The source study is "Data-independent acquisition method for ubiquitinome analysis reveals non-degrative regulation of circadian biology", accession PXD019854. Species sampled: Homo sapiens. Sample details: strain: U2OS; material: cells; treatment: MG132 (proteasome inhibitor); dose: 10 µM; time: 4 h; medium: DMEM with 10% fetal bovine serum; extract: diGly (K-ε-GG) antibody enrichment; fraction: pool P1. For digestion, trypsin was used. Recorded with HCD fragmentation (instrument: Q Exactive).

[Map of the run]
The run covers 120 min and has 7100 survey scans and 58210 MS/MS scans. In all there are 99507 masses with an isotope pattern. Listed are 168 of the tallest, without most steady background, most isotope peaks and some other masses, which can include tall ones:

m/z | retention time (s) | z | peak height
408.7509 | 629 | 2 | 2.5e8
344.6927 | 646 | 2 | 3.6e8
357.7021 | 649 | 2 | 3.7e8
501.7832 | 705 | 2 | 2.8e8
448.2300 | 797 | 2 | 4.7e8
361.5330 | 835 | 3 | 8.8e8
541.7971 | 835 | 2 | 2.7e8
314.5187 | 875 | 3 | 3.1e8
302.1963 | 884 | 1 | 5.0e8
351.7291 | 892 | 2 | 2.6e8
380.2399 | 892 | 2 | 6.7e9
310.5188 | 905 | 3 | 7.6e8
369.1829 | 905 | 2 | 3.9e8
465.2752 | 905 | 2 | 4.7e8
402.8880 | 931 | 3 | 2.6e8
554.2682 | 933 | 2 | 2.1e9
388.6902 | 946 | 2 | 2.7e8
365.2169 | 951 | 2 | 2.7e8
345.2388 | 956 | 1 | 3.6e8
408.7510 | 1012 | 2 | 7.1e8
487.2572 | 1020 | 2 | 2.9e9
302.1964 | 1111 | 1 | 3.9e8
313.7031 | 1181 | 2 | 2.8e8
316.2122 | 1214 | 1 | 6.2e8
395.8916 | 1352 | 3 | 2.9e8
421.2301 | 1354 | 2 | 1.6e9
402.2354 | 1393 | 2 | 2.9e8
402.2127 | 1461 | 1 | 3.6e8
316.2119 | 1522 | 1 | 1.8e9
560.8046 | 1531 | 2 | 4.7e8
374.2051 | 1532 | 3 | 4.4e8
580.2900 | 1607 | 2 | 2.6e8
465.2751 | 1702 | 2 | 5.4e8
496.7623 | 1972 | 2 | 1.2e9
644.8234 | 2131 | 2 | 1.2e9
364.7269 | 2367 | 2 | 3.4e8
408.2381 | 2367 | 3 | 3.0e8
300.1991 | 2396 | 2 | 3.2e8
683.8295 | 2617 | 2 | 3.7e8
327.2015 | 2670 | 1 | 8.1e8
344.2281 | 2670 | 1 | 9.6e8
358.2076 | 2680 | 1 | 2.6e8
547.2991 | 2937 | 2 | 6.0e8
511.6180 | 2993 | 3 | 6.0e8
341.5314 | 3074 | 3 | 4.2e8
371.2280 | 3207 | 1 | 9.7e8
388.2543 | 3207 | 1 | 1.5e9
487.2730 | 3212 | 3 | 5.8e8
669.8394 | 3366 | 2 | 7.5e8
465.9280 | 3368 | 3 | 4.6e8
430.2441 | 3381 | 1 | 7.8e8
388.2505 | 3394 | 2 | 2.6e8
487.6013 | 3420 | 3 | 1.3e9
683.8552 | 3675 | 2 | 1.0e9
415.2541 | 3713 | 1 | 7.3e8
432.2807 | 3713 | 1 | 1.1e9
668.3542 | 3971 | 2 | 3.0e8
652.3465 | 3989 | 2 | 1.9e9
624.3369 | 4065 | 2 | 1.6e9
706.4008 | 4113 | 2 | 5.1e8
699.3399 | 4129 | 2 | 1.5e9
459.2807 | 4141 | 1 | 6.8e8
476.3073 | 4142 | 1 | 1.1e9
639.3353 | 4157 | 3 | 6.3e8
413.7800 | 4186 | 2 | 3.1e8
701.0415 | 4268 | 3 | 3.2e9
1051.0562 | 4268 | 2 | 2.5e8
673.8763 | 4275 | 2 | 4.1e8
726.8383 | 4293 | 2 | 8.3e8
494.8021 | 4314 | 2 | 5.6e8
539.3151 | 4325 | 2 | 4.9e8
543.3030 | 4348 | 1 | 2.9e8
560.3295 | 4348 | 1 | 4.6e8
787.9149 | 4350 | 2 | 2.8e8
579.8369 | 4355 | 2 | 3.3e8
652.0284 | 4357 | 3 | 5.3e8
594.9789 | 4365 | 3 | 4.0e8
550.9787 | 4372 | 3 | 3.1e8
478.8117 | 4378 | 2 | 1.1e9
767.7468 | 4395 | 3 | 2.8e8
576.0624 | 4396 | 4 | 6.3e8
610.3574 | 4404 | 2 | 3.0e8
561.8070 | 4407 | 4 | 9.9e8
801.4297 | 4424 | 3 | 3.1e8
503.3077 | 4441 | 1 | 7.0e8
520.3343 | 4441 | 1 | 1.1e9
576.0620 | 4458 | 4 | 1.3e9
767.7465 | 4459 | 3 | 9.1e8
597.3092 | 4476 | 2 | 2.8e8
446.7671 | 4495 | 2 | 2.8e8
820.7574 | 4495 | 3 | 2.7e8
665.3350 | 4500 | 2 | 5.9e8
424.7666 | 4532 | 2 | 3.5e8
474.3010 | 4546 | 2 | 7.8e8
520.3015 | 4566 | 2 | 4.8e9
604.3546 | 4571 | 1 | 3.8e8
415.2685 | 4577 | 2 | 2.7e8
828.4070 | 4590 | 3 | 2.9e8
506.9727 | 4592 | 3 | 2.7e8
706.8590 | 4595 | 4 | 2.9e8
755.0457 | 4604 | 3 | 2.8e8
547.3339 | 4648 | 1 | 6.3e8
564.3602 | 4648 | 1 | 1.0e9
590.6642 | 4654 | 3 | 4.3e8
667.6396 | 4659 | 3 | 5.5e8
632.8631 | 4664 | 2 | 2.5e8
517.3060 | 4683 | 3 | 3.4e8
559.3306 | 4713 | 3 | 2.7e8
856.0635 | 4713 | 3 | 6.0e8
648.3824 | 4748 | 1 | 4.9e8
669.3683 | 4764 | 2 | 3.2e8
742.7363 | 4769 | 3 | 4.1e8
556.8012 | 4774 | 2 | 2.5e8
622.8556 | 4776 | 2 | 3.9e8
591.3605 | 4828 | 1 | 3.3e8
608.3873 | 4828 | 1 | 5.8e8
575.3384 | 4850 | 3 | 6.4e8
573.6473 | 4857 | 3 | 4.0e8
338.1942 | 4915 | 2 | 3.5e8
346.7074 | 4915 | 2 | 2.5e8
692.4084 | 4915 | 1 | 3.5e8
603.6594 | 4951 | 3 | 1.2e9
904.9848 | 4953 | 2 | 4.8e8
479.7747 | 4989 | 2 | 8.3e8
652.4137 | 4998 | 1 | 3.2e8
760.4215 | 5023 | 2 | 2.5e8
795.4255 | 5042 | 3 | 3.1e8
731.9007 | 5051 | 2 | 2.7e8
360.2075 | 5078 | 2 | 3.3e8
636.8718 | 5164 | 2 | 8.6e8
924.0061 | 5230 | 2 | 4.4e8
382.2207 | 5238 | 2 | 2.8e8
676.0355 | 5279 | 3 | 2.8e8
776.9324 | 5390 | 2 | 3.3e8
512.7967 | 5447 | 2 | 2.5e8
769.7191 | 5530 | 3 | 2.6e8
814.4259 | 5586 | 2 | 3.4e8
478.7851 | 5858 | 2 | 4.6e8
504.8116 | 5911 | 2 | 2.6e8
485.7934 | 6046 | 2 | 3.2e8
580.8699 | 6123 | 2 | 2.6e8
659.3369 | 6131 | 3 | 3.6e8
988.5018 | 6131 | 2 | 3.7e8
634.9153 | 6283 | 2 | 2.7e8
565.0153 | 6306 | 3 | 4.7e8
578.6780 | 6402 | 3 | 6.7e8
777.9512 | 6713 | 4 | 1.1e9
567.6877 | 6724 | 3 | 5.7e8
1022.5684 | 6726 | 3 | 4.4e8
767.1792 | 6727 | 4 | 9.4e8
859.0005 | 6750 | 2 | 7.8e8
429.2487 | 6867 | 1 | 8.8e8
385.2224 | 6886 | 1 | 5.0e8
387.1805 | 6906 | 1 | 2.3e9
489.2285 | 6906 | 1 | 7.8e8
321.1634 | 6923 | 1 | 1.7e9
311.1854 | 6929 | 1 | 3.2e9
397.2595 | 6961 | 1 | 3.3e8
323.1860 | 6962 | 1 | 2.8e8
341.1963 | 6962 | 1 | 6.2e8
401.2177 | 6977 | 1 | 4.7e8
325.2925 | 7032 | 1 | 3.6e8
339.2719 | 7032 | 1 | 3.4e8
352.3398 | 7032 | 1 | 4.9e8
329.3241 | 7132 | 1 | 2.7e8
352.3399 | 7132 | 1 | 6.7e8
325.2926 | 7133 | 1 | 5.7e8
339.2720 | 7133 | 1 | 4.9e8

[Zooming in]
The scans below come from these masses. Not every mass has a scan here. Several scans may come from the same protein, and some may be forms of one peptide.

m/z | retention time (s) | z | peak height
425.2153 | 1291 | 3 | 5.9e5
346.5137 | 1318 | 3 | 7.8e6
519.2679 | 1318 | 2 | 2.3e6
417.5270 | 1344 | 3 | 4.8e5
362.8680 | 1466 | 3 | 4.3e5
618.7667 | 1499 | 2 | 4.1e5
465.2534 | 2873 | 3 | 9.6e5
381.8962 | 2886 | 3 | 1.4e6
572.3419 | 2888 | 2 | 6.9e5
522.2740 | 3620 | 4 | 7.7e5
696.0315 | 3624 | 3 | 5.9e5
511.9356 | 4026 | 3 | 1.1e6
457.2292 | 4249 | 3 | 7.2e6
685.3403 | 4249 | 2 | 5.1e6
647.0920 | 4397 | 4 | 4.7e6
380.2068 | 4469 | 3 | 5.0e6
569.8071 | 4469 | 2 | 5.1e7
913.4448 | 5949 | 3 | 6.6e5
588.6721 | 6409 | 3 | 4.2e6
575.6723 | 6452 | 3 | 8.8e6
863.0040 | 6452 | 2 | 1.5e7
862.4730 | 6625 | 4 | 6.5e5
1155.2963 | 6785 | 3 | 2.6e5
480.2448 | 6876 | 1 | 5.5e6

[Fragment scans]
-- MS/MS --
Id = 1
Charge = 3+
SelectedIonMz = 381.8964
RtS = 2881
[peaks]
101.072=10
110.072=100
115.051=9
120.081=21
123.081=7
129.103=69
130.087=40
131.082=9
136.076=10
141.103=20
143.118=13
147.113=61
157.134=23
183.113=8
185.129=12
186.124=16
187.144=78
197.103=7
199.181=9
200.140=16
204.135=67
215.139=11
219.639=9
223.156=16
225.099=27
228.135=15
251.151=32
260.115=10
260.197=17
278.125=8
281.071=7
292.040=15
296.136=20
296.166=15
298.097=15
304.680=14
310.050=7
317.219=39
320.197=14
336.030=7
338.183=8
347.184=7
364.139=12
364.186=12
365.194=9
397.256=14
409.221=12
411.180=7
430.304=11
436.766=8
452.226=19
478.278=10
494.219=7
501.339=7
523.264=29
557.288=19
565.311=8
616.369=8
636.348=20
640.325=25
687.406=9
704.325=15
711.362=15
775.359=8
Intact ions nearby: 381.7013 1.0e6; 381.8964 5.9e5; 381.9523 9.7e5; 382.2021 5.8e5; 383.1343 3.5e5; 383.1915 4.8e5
Likeliest peptide: TLK[GG]ADALLGK
Conf.: confident, 99%
Explained peaks:
129.103: y(1)-18
130.087: y(1)-17
147.113: y(1)
186.124: y(2)-18
187.144: a(2)
204.135: y(2)
215.139: b(2)
317.219: y(3)
430.304: y(4)
501.339: y(5)
616.369: y(6)
687.406: y(7)
Probable co-eluting peptide: LASHLNLAM[Oxidation]C[Carbamidomethyl]HLK, charge 4, m/z 381.70; its peaks: b(2) 185.129, y(2) 260.197, y(3) 397.256, b(4) 409.221, y(4) 557.288, b(6) 636.348, y(5) 704.325, y(6) 775.359

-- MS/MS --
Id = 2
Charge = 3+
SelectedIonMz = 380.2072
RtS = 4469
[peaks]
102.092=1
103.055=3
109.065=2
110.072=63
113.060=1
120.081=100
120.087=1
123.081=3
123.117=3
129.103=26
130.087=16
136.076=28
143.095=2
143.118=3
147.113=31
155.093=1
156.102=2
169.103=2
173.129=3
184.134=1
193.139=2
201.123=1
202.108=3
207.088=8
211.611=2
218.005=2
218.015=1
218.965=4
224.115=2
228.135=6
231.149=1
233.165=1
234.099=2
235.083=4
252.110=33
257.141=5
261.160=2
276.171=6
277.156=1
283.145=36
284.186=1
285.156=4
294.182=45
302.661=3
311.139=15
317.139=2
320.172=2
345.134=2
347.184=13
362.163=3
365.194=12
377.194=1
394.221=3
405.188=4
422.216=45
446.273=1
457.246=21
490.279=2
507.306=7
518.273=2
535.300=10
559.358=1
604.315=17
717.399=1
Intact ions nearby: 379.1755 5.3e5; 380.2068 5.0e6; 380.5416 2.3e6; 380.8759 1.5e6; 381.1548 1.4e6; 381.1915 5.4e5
Likeliest peptide: HNLGIFYFK
Conf.: confident, 99%
Explained peaks:
110.072: imm(H)
120.081: imm(F)
129.103: y(1)-18
130.087: y(1)-17
136.076: imm(Y)
147.113: y(1)
211.611: b(4)^2
224.115: a(2)
228.135: internal-NL
233.165: internal-IF-28
234.099: b(2)-18
235.083: b(2)-17
252.110: b(2)
261.160: internal-IF
276.171: y(2)-18
277.156: y(2)-17
283.145: internal-FY-28
285.156: internal-NLG
294.182: y(2)
302.661: y(4)^2
311.139: internal-FY
347.184: b(3)-18
365.194: b(3)
394.221: a(4)
405.188: b(4)-17
422.216: b(4)
457.246: y(3)
507.306: a(5)
518.273: b(5)-17
535.300: b(5)
604.315: y(4)
717.399: y(5)

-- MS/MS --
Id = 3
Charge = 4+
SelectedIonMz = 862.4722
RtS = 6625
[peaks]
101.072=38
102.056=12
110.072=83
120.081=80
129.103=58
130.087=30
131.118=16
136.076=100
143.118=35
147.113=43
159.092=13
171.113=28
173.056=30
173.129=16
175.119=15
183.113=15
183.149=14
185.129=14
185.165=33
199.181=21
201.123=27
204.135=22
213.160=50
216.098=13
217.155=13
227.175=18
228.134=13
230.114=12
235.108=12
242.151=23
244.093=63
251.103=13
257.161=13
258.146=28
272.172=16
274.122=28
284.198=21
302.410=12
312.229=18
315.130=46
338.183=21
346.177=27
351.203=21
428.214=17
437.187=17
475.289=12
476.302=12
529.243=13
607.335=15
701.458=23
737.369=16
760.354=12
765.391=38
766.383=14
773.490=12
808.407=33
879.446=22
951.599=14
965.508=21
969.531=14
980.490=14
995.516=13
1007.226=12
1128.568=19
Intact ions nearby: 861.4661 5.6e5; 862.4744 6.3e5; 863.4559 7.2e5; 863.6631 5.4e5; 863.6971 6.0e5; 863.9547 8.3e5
Likeliest peptide: DGAALLLSHIFWTHGDLVSGLYQHILLSLQK via the M+1 peak
Conf.: fairly confident, 85%
Lower-ranked matches: none of these (doubtful, 15%)
Explained peaks:
101.072: imm(Q)
110.072: imm(H)
120.081: imm(F)
129.103: y(1)-18
130.087: y(1)-17
136.076: imm(Y)
147.113: y(1)
159.092: imm(W)
173.056: b(2)
216.098: a(3)
244.093: b(3)
257.161: y(2)-18
258.146: y(2)-17
315.130: b(4)
338.183: internal-LSH
428.214: b(5)
475.289: y(4)
476.302: y(8)^2
701.458: y(6)
951.599: y(8)

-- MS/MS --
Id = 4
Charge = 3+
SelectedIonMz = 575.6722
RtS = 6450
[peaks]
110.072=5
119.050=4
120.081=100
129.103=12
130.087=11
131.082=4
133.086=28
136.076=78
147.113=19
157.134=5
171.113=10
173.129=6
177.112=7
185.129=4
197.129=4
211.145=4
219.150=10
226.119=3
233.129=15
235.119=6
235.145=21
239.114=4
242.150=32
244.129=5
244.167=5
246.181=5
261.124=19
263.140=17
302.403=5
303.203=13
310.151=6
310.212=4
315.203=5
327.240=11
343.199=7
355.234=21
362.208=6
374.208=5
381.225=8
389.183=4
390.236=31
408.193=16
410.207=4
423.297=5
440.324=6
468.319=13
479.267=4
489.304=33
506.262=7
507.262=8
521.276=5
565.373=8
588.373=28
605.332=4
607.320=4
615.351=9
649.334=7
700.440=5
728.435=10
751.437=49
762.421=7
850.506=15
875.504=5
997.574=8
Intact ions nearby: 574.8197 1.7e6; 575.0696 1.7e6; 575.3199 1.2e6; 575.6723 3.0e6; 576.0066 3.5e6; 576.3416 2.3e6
Likeliest peptide: IGALLPYFVYVVSGVK
Conf.: confident, 99%
Explained peaks:
120.081: imm(F)
129.103: y(1)-18
130.087: y(1)-17
136.076: imm(Y)
147.113: y(1)
157.134: internal-AL-28
171.113: b(2)
185.129: internal-AL
211.145: internal-LP
226.119: internal-VSG-18
233.129: internal-PY-28
235.145: internal-VY-28
242.150: b(3)
244.129: internal-VSG
246.181: y(2)
261.124: internal-PY
263.140: internal-VY
303.203: y(3)
327.240: a(4)
343.199: internal-VVSG
355.234: b(4)
362.208: internal-VYV
374.208: internal-LPY
390.236: y(4)
408.193: internal-PYF
410.207: internal-YFV
440.324: a(5)
468.319: b(5)
489.304: y(5)
507.262: internal-PYFV
521.276: internal-LPYF
565.373: b(6)
588.373: y(6)
700.440: a(7)
728.435: b(7)
751.437: y(7)
850.506: y(8)
875.504: b(8)
997.574: y(9)

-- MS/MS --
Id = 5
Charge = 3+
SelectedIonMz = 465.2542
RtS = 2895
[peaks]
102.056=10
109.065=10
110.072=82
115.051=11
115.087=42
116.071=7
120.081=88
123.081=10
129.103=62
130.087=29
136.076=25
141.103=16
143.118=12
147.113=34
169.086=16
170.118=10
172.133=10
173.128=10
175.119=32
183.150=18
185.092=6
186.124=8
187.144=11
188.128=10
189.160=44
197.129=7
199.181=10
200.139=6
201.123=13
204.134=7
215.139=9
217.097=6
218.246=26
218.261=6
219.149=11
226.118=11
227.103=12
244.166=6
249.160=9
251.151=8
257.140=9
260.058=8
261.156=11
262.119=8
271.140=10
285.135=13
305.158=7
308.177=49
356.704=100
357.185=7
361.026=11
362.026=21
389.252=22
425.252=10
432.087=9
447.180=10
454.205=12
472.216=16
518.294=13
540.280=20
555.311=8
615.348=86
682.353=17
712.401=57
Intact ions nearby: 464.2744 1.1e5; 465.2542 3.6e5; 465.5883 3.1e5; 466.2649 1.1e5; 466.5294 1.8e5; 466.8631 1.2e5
Likeliest peptide: NK[GG]DPIPPELTR
Conf.: confident, 99%
Explained peaks:
102.056: imm(E)
175.119: y(1)
186.124: y(3)-18^2
285.135: b(4)^2
308.177: y(5)^2
356.704: y(6)^2
357.185: b(2)
389.252: y(3)
454.205: b(3)-18
472.216: b(3)
518.294: y(4)
615.348: y(5)
682.353: b(5)
712.401: y(6)

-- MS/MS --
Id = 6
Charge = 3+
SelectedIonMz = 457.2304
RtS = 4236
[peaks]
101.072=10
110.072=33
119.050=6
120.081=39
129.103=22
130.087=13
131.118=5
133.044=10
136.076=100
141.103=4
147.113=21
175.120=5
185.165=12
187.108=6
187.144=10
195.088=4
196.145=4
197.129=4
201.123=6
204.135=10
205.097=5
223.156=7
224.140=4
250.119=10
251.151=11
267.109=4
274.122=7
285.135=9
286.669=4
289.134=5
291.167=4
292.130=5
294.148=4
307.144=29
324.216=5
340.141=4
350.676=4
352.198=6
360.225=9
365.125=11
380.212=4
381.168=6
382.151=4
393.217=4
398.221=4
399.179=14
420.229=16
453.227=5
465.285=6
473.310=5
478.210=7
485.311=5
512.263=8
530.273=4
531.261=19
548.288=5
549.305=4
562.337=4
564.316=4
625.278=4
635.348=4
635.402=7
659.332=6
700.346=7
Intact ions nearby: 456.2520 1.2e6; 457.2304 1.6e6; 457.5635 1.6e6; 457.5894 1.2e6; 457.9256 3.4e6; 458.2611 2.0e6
Likeliest peptide: NFHIFYQIC[Carbamidomethyl]K
Conf.: confident, 99%
Explained peaks:
101.072: imm(Q)
110.072: imm(H)
120.081: imm(F)
129.103: y(1)-18
130.087: y(1)-17
133.044: imm(C(cam))
136.076: imm(Y)
147.113: y(1)
223.156: internal-HI-28
251.151: internal-HI
274.122: internal-IC[Carbamidomethyl]
285.135: internal-FH
289.134: y(2)-18
292.130: internal-YQ
307.144: y(2)
381.168: b(3)-18
382.151: b(3)-17
398.221: internal-FHI
399.179: b(3)
420.229: y(3)
512.263: b(4)
530.273: y(4)-18
531.261: y(4)-17
548.288: y(4)
659.332: b(5)

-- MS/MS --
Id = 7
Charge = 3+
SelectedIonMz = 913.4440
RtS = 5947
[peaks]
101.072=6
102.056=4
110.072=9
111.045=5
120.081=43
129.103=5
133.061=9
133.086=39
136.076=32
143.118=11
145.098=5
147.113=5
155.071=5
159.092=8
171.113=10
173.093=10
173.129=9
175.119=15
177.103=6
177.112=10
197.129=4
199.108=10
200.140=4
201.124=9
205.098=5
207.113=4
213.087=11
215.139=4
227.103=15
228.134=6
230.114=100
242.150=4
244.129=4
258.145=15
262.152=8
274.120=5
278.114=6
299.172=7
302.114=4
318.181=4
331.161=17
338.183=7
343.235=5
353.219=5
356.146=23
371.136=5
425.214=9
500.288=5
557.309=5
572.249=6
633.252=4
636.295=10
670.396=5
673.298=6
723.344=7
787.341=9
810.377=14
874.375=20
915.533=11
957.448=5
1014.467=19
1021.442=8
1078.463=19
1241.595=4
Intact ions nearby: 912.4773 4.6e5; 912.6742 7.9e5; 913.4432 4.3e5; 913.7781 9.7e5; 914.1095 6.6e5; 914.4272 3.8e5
Likeliest peptide: SLGLFGLQVPEEYGGLGFSNTM[Oxidation]YSR
Conf.: confident, 99%
Explained peaks:
101.072: imm(Q)
102.056: imm(E)
120.081: imm(F)
136.076: imm(Y)
173.129: a(2)
175.119: y(1)
201.124: b(2)
228.134: internal-GGL
258.145: b(3)
262.152: y(2)
278.114: y(4)-17^2
299.172: internal-GLQ
318.181: internal-GLF
353.219: b(4)-18
356.146: internal-PEE
425.214: y(3)
500.288: b(5)-18
557.309: b(6)-18
572.249: y(4)
633.252: internal-PEEYGG
670.396: b(7)-18
673.298: y(5)
723.344: y(6)-64
787.341: y(6)
810.377: y(7)-64
874.375: y(7)
915.533: b(9)
957.448: y(8)-64
1014.467: y(9)-64
1021.442: y(8)
1078.463: y(9)
1241.595: y(12)-64

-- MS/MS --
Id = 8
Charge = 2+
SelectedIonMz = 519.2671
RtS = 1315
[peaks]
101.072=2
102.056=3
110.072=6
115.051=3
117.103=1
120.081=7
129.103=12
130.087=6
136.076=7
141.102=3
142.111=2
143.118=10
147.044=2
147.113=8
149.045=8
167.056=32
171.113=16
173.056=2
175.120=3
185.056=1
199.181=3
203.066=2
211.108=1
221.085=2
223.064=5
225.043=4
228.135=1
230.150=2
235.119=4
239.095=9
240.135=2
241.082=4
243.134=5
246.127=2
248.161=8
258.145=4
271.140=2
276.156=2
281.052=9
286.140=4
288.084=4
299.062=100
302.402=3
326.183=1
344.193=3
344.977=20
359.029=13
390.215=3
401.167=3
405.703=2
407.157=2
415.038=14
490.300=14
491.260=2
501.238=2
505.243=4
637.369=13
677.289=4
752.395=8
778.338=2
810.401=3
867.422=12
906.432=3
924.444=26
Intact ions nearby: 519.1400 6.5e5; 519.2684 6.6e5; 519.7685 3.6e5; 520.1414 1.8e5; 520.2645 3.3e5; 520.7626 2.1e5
Likeliest peptide: LGDDFK[GG]TK
Conf.: confident, 99%
Explained peaks:
120.081: imm(F)
129.103: y(1)-18
130.087: y(1)-17
143.118: a(2)
147.113: y(1)
171.113: b(2)
230.150: y(2)-18
248.161: y(2)
258.145: a(3)
286.140: b(3)
288.084: internal-GDD
401.167: b(4)
490.300: y(3)
491.260: internal-FK[GG]T
505.243: internal-DFK[GG]
637.369: y(4)
752.395: y(5)
867.422: y(6)
906.432: y(7)-18
924.444: y(7)

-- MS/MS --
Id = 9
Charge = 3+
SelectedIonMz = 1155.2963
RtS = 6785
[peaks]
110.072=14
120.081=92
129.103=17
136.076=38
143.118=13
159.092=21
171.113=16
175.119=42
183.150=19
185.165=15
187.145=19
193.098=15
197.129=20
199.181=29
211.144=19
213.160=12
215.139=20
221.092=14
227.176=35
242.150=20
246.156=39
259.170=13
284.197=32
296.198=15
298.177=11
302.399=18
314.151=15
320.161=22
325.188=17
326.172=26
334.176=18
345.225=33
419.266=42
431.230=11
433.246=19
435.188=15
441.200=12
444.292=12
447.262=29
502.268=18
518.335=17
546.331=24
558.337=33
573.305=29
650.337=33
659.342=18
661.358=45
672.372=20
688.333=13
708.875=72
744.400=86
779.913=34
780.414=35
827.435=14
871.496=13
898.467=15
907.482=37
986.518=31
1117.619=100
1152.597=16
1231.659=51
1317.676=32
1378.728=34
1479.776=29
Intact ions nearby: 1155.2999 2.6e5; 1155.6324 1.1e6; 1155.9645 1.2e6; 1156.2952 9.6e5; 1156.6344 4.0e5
Likeliest peptide: LLGYVDPLDPSFVAAVITITFNPLYWNVVAR
Conf.: confident, 99%
Explained peaks:
120.081: imm(F)
136.076: imm(Y)
143.118: internal-LG-28
159.092: imm(W)
171.113: internal-LG
175.119: y(1)
183.150: internal-PL-28
185.165: internal-VI-28
187.145: internal-IT-28
193.098: internal-GY-28
197.129: internal-IT-18
199.181: a(2)
211.144: internal-PL
213.160: internal-VI
215.139: internal-IT
221.092: internal-GY
227.176: b(2)
242.150: internal-VAA
246.156: y(2)
284.197: b(3)
320.161: internal-GYV
325.188: internal-NPL
326.172: internal-DPL
334.176: internal-LGY
345.225: y(3)
419.266: a(4)
431.230: internal-PSFV
433.246: internal-LGYV
435.188: internal-GYVD
441.200: internal-DPLD
444.292: y(4)
447.262: b(4)
502.268: y(8)-17^2
518.335: a(5)
546.331: b(5)
558.337: y(5)
573.305: internal-PSFVAA
661.358: b(6)
871.496: b(8)
907.482: y(7)
986.518: b(9)
1117.619: y(9)
1152.597: b(11)-18
1231.659: y(10)
1317.676: b(12)
1378.728: y(11)
1479.776: y(12)

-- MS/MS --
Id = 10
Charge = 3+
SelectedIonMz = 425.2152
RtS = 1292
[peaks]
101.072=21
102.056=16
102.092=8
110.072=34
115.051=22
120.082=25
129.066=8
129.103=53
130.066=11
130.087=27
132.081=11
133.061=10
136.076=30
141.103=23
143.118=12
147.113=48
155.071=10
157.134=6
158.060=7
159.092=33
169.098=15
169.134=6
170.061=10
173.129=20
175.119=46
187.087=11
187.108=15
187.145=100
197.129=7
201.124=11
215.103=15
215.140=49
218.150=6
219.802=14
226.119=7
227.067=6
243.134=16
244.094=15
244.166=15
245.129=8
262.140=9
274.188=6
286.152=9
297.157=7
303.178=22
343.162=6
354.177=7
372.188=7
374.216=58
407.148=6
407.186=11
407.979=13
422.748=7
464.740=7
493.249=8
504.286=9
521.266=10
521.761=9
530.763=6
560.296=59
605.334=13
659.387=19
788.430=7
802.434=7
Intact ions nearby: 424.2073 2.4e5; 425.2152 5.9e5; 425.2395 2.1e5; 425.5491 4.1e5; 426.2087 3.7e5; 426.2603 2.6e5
Likeliest peptide: VDQEK[GG]WAQR
Conf.: confident, 99%
Explained peaks:
101.072: imm(Q)
102.056: imm(E)
159.092: imm(W)
175.119: y(1)
187.108: a(2)
215.103: b(2)
286.152: y(2)-17
303.178: y(2)
343.162: b(3)
374.216: y(3)
521.266: y(7)-18^2
521.761: y(7)-17^2
560.296: y(4)
802.434: y(5)

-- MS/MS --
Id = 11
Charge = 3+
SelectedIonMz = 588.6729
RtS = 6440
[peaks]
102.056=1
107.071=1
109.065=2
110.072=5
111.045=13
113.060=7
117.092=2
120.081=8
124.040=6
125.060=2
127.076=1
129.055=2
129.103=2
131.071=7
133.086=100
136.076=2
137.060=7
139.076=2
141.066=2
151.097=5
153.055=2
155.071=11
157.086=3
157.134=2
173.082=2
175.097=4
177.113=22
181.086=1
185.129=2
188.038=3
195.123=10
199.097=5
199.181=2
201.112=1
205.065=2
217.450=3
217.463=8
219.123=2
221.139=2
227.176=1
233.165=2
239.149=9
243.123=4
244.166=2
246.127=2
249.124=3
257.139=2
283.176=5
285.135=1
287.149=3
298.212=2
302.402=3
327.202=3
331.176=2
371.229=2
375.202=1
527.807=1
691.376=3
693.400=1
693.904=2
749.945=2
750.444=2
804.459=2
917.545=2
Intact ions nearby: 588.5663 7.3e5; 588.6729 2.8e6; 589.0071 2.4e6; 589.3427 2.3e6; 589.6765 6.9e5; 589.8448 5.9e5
Likeliest peptide: unknown

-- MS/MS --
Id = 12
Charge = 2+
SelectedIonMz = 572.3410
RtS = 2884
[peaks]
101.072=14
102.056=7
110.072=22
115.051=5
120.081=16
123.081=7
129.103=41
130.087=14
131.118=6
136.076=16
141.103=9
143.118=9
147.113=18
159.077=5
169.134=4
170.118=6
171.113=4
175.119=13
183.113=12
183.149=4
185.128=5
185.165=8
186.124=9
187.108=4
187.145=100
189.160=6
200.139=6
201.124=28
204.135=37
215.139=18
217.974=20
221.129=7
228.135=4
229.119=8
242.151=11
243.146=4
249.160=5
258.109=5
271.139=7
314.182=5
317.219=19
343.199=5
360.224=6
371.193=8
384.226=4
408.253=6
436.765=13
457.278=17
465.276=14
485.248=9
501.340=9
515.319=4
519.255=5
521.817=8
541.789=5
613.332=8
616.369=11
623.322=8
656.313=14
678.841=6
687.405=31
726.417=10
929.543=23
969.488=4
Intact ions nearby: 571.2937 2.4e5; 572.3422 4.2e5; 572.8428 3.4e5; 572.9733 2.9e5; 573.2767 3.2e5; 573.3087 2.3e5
The same neutral mass as scan 1, in a different charge state and at about the same time. Recurring here: that scan's b(2), y(1), y(2), y(3), y(5), y(6) and y(7).
Likeliest peptide: TLK[GG]ADALLGK
Conf.: confident, 99%
Explained peaks:
129.103: y(1)-18
130.087: y(1)-17
143.118: internal-LG-28
147.113: y(1)
171.113: internal-LG
185.128: internal-AL
186.124: y(2)-18
187.108: y(2)-17
187.145: a(2)
204.135: y(2)
215.139: b(2)
258.109: internal-ADA
314.182: internal-K[GG]A
317.219: y(3)
371.193: internal-ADAL
457.278: b(3)
465.276: y(8)^2
501.340: y(5)
521.817: y(9)^2
616.369: y(6)
687.405: y(7)
929.543: y(8)

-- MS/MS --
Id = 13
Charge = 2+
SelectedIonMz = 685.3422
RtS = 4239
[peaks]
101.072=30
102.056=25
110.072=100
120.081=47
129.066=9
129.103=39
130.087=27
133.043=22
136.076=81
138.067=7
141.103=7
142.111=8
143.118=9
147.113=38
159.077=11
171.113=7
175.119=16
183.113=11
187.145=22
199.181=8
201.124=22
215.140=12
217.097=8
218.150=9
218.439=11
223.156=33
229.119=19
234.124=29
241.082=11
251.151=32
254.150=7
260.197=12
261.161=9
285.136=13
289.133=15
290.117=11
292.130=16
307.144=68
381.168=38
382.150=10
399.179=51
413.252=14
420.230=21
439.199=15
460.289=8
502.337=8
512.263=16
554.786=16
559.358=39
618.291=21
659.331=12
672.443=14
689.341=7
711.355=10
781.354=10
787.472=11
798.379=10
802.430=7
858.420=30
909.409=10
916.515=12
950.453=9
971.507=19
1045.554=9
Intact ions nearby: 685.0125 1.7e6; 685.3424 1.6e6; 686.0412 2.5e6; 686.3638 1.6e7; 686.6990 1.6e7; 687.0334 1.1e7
The same neutral mass as scan 6, in a different charge state and at about the same time. Shared peaks include scan 6's b(3), b(4), b(5), y(1), y(2) and y(3).
Likeliest peptide: NFHIFYQIC[Carbamidomethyl]K
Conf.: confident, 99%
Explained peaks:
101.072: imm(Q)
110.072: imm(H)
120.081: imm(F)
129.103: y(1)-18
130.087: y(1)-17
133.043: imm(C(cam))
136.076: imm(Y)
147.113: y(1)
223.156: internal-HI-28
234.124: a(2)
251.151: internal-HI
261.161: internal-IF
285.136: internal-FH
289.133: y(2)-18
290.117: y(2)-17
292.130: internal-YQ
307.144: y(2)
381.168: b(3)-18
382.150: b(3)-17
399.179: b(3)
420.230: y(3)
439.199: internal-FYQ
512.263: b(4)
554.786: y(8)^2
659.331: b(5)
711.355: y(5)
858.420: y(6)
950.453: b(7)
971.507: y(7)

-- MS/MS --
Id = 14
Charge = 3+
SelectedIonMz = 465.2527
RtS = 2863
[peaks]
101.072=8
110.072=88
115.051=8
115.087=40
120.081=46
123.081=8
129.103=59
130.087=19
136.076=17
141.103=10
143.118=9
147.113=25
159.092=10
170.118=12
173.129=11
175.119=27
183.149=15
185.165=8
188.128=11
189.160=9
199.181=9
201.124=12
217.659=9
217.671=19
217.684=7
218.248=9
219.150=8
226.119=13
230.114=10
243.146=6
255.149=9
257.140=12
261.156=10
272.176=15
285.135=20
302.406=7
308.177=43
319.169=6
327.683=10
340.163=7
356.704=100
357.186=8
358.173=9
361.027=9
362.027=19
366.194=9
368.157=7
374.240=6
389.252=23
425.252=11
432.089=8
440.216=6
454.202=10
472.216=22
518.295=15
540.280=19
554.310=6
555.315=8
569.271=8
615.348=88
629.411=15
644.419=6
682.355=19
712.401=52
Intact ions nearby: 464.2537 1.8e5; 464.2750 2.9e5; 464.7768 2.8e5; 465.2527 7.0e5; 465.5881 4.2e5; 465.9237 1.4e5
The same precursor as scan 5. The peaks in common include scan 5's b(5), y(1), y(3), y(4), y(5), y(5)^2, y(6) and y(6)^2.
Likeliest peptide: NK[GG]DPIPPELTR
Conf.: confident, 99%
Explained peaks:
175.119: y(1)
285.135: b(4)^2
308.177: y(5)^2
340.163: b(2)-17
356.704: y(6)^2
357.186: b(2)
389.252: y(3)
454.202: b(3)-18
472.216: b(3)
518.295: y(4)
569.271: b(4)
615.348: y(5)
682.355: b(5)
712.401: y(6)

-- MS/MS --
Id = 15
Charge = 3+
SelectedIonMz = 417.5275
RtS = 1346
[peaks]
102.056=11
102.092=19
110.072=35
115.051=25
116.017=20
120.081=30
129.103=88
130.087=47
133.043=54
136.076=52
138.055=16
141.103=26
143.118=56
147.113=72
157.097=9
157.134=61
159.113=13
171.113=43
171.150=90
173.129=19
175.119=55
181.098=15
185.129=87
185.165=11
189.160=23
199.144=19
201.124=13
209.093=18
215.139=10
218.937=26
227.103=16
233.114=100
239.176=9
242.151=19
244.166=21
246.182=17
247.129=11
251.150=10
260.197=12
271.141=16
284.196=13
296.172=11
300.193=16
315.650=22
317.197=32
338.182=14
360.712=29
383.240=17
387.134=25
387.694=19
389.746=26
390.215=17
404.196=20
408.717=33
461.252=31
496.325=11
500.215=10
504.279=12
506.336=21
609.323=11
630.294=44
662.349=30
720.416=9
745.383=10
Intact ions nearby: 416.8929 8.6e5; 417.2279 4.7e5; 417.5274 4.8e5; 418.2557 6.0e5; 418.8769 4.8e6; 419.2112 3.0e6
Likeliest peptide: K[GG]FAC[Carbamidomethyl]PEC[Carbamidomethyl]PK
Conf.: confident, 99%
Explained peaks:
102.056: imm(E)
120.081: imm(F)
129.103: y(1)-18
130.087: y(1)-17
133.043: imm(C(cam))
147.113: y(1)
244.166: y(2)
315.650: y(5)^2
390.215: b(2)
404.196: y(3)
461.252: b(3)
630.294: y(5)

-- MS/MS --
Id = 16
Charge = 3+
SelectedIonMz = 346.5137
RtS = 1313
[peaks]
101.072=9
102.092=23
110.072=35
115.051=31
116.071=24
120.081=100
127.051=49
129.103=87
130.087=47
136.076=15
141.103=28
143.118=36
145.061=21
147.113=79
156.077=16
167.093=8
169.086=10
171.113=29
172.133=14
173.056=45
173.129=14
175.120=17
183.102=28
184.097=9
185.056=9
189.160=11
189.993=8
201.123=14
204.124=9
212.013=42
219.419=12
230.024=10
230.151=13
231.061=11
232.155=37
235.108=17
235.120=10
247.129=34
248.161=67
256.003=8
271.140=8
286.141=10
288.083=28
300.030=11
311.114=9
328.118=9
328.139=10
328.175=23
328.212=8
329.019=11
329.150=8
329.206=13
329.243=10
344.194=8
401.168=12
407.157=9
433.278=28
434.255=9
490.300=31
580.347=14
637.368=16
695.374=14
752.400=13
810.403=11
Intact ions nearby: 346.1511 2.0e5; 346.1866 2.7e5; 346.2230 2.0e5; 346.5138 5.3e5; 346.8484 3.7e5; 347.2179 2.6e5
Same neutral mass as scan 8, at another charge and at about the same time. Recurring here: scan 8's b(2), b(3), b(4), y(1), y(2), y(3), y(4) and y(5).
Likeliest peptide: LGDDFK[GG]TK
Conf.: confident, 99%
Explained peaks:
116.071: y(2)-17^2
120.081: imm(F)
129.103: y(1)-18
130.087: y(1)-17
143.118: a(2)
147.113: y(1)
171.113: b(2)
230.151: y(2)-18
248.161: y(2)
286.141: b(3)
288.083: internal-GDD
401.168: b(4)
490.300: y(3)
637.368: y(4)
752.400: y(5)

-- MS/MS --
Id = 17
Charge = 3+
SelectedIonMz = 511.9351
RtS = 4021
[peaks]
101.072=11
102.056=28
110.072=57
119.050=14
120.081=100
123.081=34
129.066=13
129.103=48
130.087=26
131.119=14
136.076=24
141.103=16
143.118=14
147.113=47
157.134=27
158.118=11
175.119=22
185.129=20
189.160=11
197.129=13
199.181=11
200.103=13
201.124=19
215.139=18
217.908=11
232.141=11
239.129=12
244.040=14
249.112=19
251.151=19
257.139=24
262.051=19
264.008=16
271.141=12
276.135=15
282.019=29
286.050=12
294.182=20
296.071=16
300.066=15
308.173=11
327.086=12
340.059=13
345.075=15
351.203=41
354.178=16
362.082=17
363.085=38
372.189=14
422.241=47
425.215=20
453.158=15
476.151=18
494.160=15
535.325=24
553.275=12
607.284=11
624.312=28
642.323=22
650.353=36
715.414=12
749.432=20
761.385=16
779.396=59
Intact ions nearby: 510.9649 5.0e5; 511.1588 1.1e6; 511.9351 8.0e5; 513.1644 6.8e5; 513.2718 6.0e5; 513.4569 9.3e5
Likeliest peptide: EK[GG]AQALEDLAGFK
Conf.: confident, 99%
Explained peaks:
101.072: imm(Q)
102.056: a(1)
120.081: imm(F)
129.103: y(1)-18
130.087: y(1)-17
147.113: y(1)
271.141: internal-AQA
276.135: internal-AGF
294.182: y(2)
351.203: y(3)
354.178: b(2)-18
372.189: b(2)
422.241: y(4)
425.215: b(3)-18
535.325: y(5)
553.275: b(4)-18
624.312: b(5)-18
642.323: b(5)
650.353: y(6)
761.385: y(7)-18
779.396: y(7)

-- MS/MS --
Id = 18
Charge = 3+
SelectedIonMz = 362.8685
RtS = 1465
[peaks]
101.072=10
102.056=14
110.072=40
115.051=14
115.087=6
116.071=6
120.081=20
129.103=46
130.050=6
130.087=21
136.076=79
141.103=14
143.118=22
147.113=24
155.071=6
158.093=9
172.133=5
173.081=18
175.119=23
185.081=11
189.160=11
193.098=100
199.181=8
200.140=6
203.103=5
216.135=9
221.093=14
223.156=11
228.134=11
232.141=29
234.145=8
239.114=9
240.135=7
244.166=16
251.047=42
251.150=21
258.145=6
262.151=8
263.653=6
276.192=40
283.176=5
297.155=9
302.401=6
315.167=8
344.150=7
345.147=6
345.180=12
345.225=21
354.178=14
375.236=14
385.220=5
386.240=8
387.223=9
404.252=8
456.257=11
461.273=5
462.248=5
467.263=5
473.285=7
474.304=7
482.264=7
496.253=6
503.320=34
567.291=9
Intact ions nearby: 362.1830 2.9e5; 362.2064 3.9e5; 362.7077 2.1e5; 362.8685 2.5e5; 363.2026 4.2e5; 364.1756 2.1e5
Likeliest peptide: EK[GG]LEQLGR
Conf.: leaning, 70%
Lower-ranked matches: none of these (doubtful, 30%)
Explained peaks:
101.072: imm(Q)
102.056: a(1)
158.093: y(1)-17
175.119: y(1)
232.141: y(2)
345.225: y(3)
354.178: b(2)-18
456.257: y(4)-17
467.263: b(3)-18
473.285: y(4)

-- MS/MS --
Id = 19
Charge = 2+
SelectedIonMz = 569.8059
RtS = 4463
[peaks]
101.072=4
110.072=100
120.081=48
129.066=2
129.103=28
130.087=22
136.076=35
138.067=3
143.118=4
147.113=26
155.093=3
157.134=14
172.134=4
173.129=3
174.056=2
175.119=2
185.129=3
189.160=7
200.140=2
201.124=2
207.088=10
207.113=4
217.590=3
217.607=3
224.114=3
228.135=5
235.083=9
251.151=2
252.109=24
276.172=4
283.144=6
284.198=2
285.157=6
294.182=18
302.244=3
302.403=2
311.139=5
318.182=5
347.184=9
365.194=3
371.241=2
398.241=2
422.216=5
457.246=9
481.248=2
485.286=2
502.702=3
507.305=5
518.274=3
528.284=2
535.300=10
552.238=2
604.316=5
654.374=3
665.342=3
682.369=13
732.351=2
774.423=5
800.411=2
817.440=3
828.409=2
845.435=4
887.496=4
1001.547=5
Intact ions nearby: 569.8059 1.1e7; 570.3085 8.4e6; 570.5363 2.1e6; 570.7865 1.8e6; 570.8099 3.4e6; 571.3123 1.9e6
Same neutral mass as scan 2, in a different charge state and at about the same time. Shared peaks include scan 2's b(2), b(3), b(4), b(5), y(1), y(2), y(3) and y(4).
Likeliest peptide: HNLGIFYFK
Conf.: confident, 99%
Explained peaks:
110.072: imm(H)
120.081: imm(F)
129.103: y(1)-18
130.087: y(1)-17
136.076: imm(Y)
147.113: y(1)
200.140: internal-NL-28
224.114: a(2)
228.135: internal-NL
235.083: b(2)-17
252.109: b(2)
276.172: y(2)-18
283.144: internal-FY-28
284.198: internal-LGI
285.157: internal-NLG
294.182: y(2)
311.139: internal-FY
318.182: internal-GIF
347.184: b(3)-18
365.194: b(3)
398.241: internal-NLGI
422.216: b(4)
457.246: y(3)
481.248: internal-GIFY
507.305: a(5)
518.274: b(5)-17
535.300: b(5)
604.316: y(4)
654.374: a(6)
665.342: b(6)-17
682.369: b(6)
774.423: y(6)
817.440: a(7)
828.409: b(7)-17
845.435: b(7)
887.496: y(7)
1001.547: y(8)

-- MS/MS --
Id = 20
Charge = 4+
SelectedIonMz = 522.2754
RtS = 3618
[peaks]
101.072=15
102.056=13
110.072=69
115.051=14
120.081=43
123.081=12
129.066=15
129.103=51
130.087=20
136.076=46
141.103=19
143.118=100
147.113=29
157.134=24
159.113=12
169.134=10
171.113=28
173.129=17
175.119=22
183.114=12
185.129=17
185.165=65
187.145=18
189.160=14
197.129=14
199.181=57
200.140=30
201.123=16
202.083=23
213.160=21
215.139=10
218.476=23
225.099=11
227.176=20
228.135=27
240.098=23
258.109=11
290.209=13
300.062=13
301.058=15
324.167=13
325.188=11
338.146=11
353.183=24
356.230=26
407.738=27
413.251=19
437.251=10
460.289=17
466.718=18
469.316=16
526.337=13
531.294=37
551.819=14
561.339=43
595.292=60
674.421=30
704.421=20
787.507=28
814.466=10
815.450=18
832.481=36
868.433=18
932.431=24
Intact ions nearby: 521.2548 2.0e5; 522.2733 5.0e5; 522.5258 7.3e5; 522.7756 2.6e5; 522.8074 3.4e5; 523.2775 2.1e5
Likeliest peptide: AVK[GG]LLNSSNIAEHPGFM[Oxidation]K
Conf.: fairly confident, 90%
Explained peaks:
102.056: imm(E)
110.072: imm(H)
120.081: imm(F)
129.103: y(1)-18
130.087: y(1)-17
143.118: a(2)
147.113: y(1)
171.113: b(2)
338.146: internal-AEH
413.251: b(3)
466.718: y(8)^2
469.316: internal-K[GG]LL
526.337: b(4)
531.294: y(5)-64
595.292: y(5)
868.433: y(8)-64
932.431: y(8)

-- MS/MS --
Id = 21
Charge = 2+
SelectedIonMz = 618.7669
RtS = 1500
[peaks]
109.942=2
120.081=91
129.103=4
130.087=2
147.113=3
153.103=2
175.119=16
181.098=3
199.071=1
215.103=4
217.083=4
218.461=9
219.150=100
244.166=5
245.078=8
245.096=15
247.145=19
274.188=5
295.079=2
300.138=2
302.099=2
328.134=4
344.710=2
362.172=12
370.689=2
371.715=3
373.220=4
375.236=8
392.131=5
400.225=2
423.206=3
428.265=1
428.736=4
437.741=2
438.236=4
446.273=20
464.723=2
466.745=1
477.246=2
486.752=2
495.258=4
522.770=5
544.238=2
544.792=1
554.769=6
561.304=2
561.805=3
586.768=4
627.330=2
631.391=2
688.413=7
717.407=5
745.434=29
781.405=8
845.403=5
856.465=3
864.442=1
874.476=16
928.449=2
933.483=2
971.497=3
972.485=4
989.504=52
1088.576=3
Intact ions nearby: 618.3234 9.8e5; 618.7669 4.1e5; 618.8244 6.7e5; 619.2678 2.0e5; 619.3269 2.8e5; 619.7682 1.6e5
Likeliest peptide: unidentified

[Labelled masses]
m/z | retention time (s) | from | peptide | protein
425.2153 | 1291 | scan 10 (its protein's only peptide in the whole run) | VDQEK[GG]WAQR | PEX11B (rests on one peptide)
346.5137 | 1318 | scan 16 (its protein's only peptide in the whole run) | LGDDFK[GG]TK | CSMD1 (rests on one peptide)
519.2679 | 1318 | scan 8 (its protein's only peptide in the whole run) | LGDDFK[GG]TK | CSMD1 (rests on one peptide)
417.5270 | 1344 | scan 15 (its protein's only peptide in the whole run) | K[GG]FAC[Carbamidomethyl]PEC[Carbamidomethyl]PK | SP1 (rests on one peptide)
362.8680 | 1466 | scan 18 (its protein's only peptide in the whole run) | EK[GG]LEQLGR (uncertain) | FRS2, if the peptide is right (rests on one peptide)
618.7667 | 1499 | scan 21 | unknown | -
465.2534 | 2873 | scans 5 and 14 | NK[GG]DPIPPELTR | MYO19
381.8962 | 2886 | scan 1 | TLK[GG]ADALLGK | WWP1
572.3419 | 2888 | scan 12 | TLK[GG]ADALLGK | WWP1
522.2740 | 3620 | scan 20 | AVK[GG]LLNSSNIAEHPGFM[Oxidation]K | CNOT10
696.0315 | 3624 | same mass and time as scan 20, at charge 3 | AVK[GG]LLNSSNIAEHPGFM[Oxidation]K | CNOT10
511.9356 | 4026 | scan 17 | EK[GG]AQALEDLAGFK | MKI67
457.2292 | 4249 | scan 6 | NFHIFYQIC[Carbamidomethyl]K | MYO19
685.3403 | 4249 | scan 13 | NFHIFYQIC[Carbamidomethyl]K | MYO19
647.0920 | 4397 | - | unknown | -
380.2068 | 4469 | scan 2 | HNLGIFYFK | CNOT10
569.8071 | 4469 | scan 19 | HNLGIFYFK | CNOT10
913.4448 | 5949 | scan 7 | SLGLFGLQVPEEYGGLGFSNTM[Oxidation]YSR | ACAD9
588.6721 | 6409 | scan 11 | unknown | -
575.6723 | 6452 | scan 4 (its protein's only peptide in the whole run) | IGALLPYFVYVVSGVK | TAF6L (rests on one peptide)
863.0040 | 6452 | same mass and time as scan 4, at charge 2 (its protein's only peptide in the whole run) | IGALLPYFVYVVSGVK | TAF6L (rests on one peptide)
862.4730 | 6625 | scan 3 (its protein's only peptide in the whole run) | DGAALLLSHIFWTHGDLVSGLYQHILLSLQK via the M+1 peak | TAF6L (rests on one peptide)
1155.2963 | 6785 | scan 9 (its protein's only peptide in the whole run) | LLGYVDPLDPSFVAAVITITFNPLYWNVVAR | PEMT (rests on one peptide)
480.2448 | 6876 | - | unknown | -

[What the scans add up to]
- Scans 2, 19 and 20: 2 peptides of CCR4-NOT transcription complex subunit 10 (CNOT10, Q9H9A5). These scans cover residues 269-286 and 309-317 of its 744 residues.
- Scans 3 and 4: 2 peptides of TAF6-like RNA polymerase II p300/CBP-associated factor-associated factor 65 kDa subunit 6L (TAF6L, Q9Y6J9). These scans cover residues 189-204 and 265-295 of its 622 residues.
- Scans 5, 6, 13 and 14: 2 peptides of Unconventional myosin-XIX (MYO19, Q96H55). These scans cover residues 234-243 and 547-557 of its 970 residues.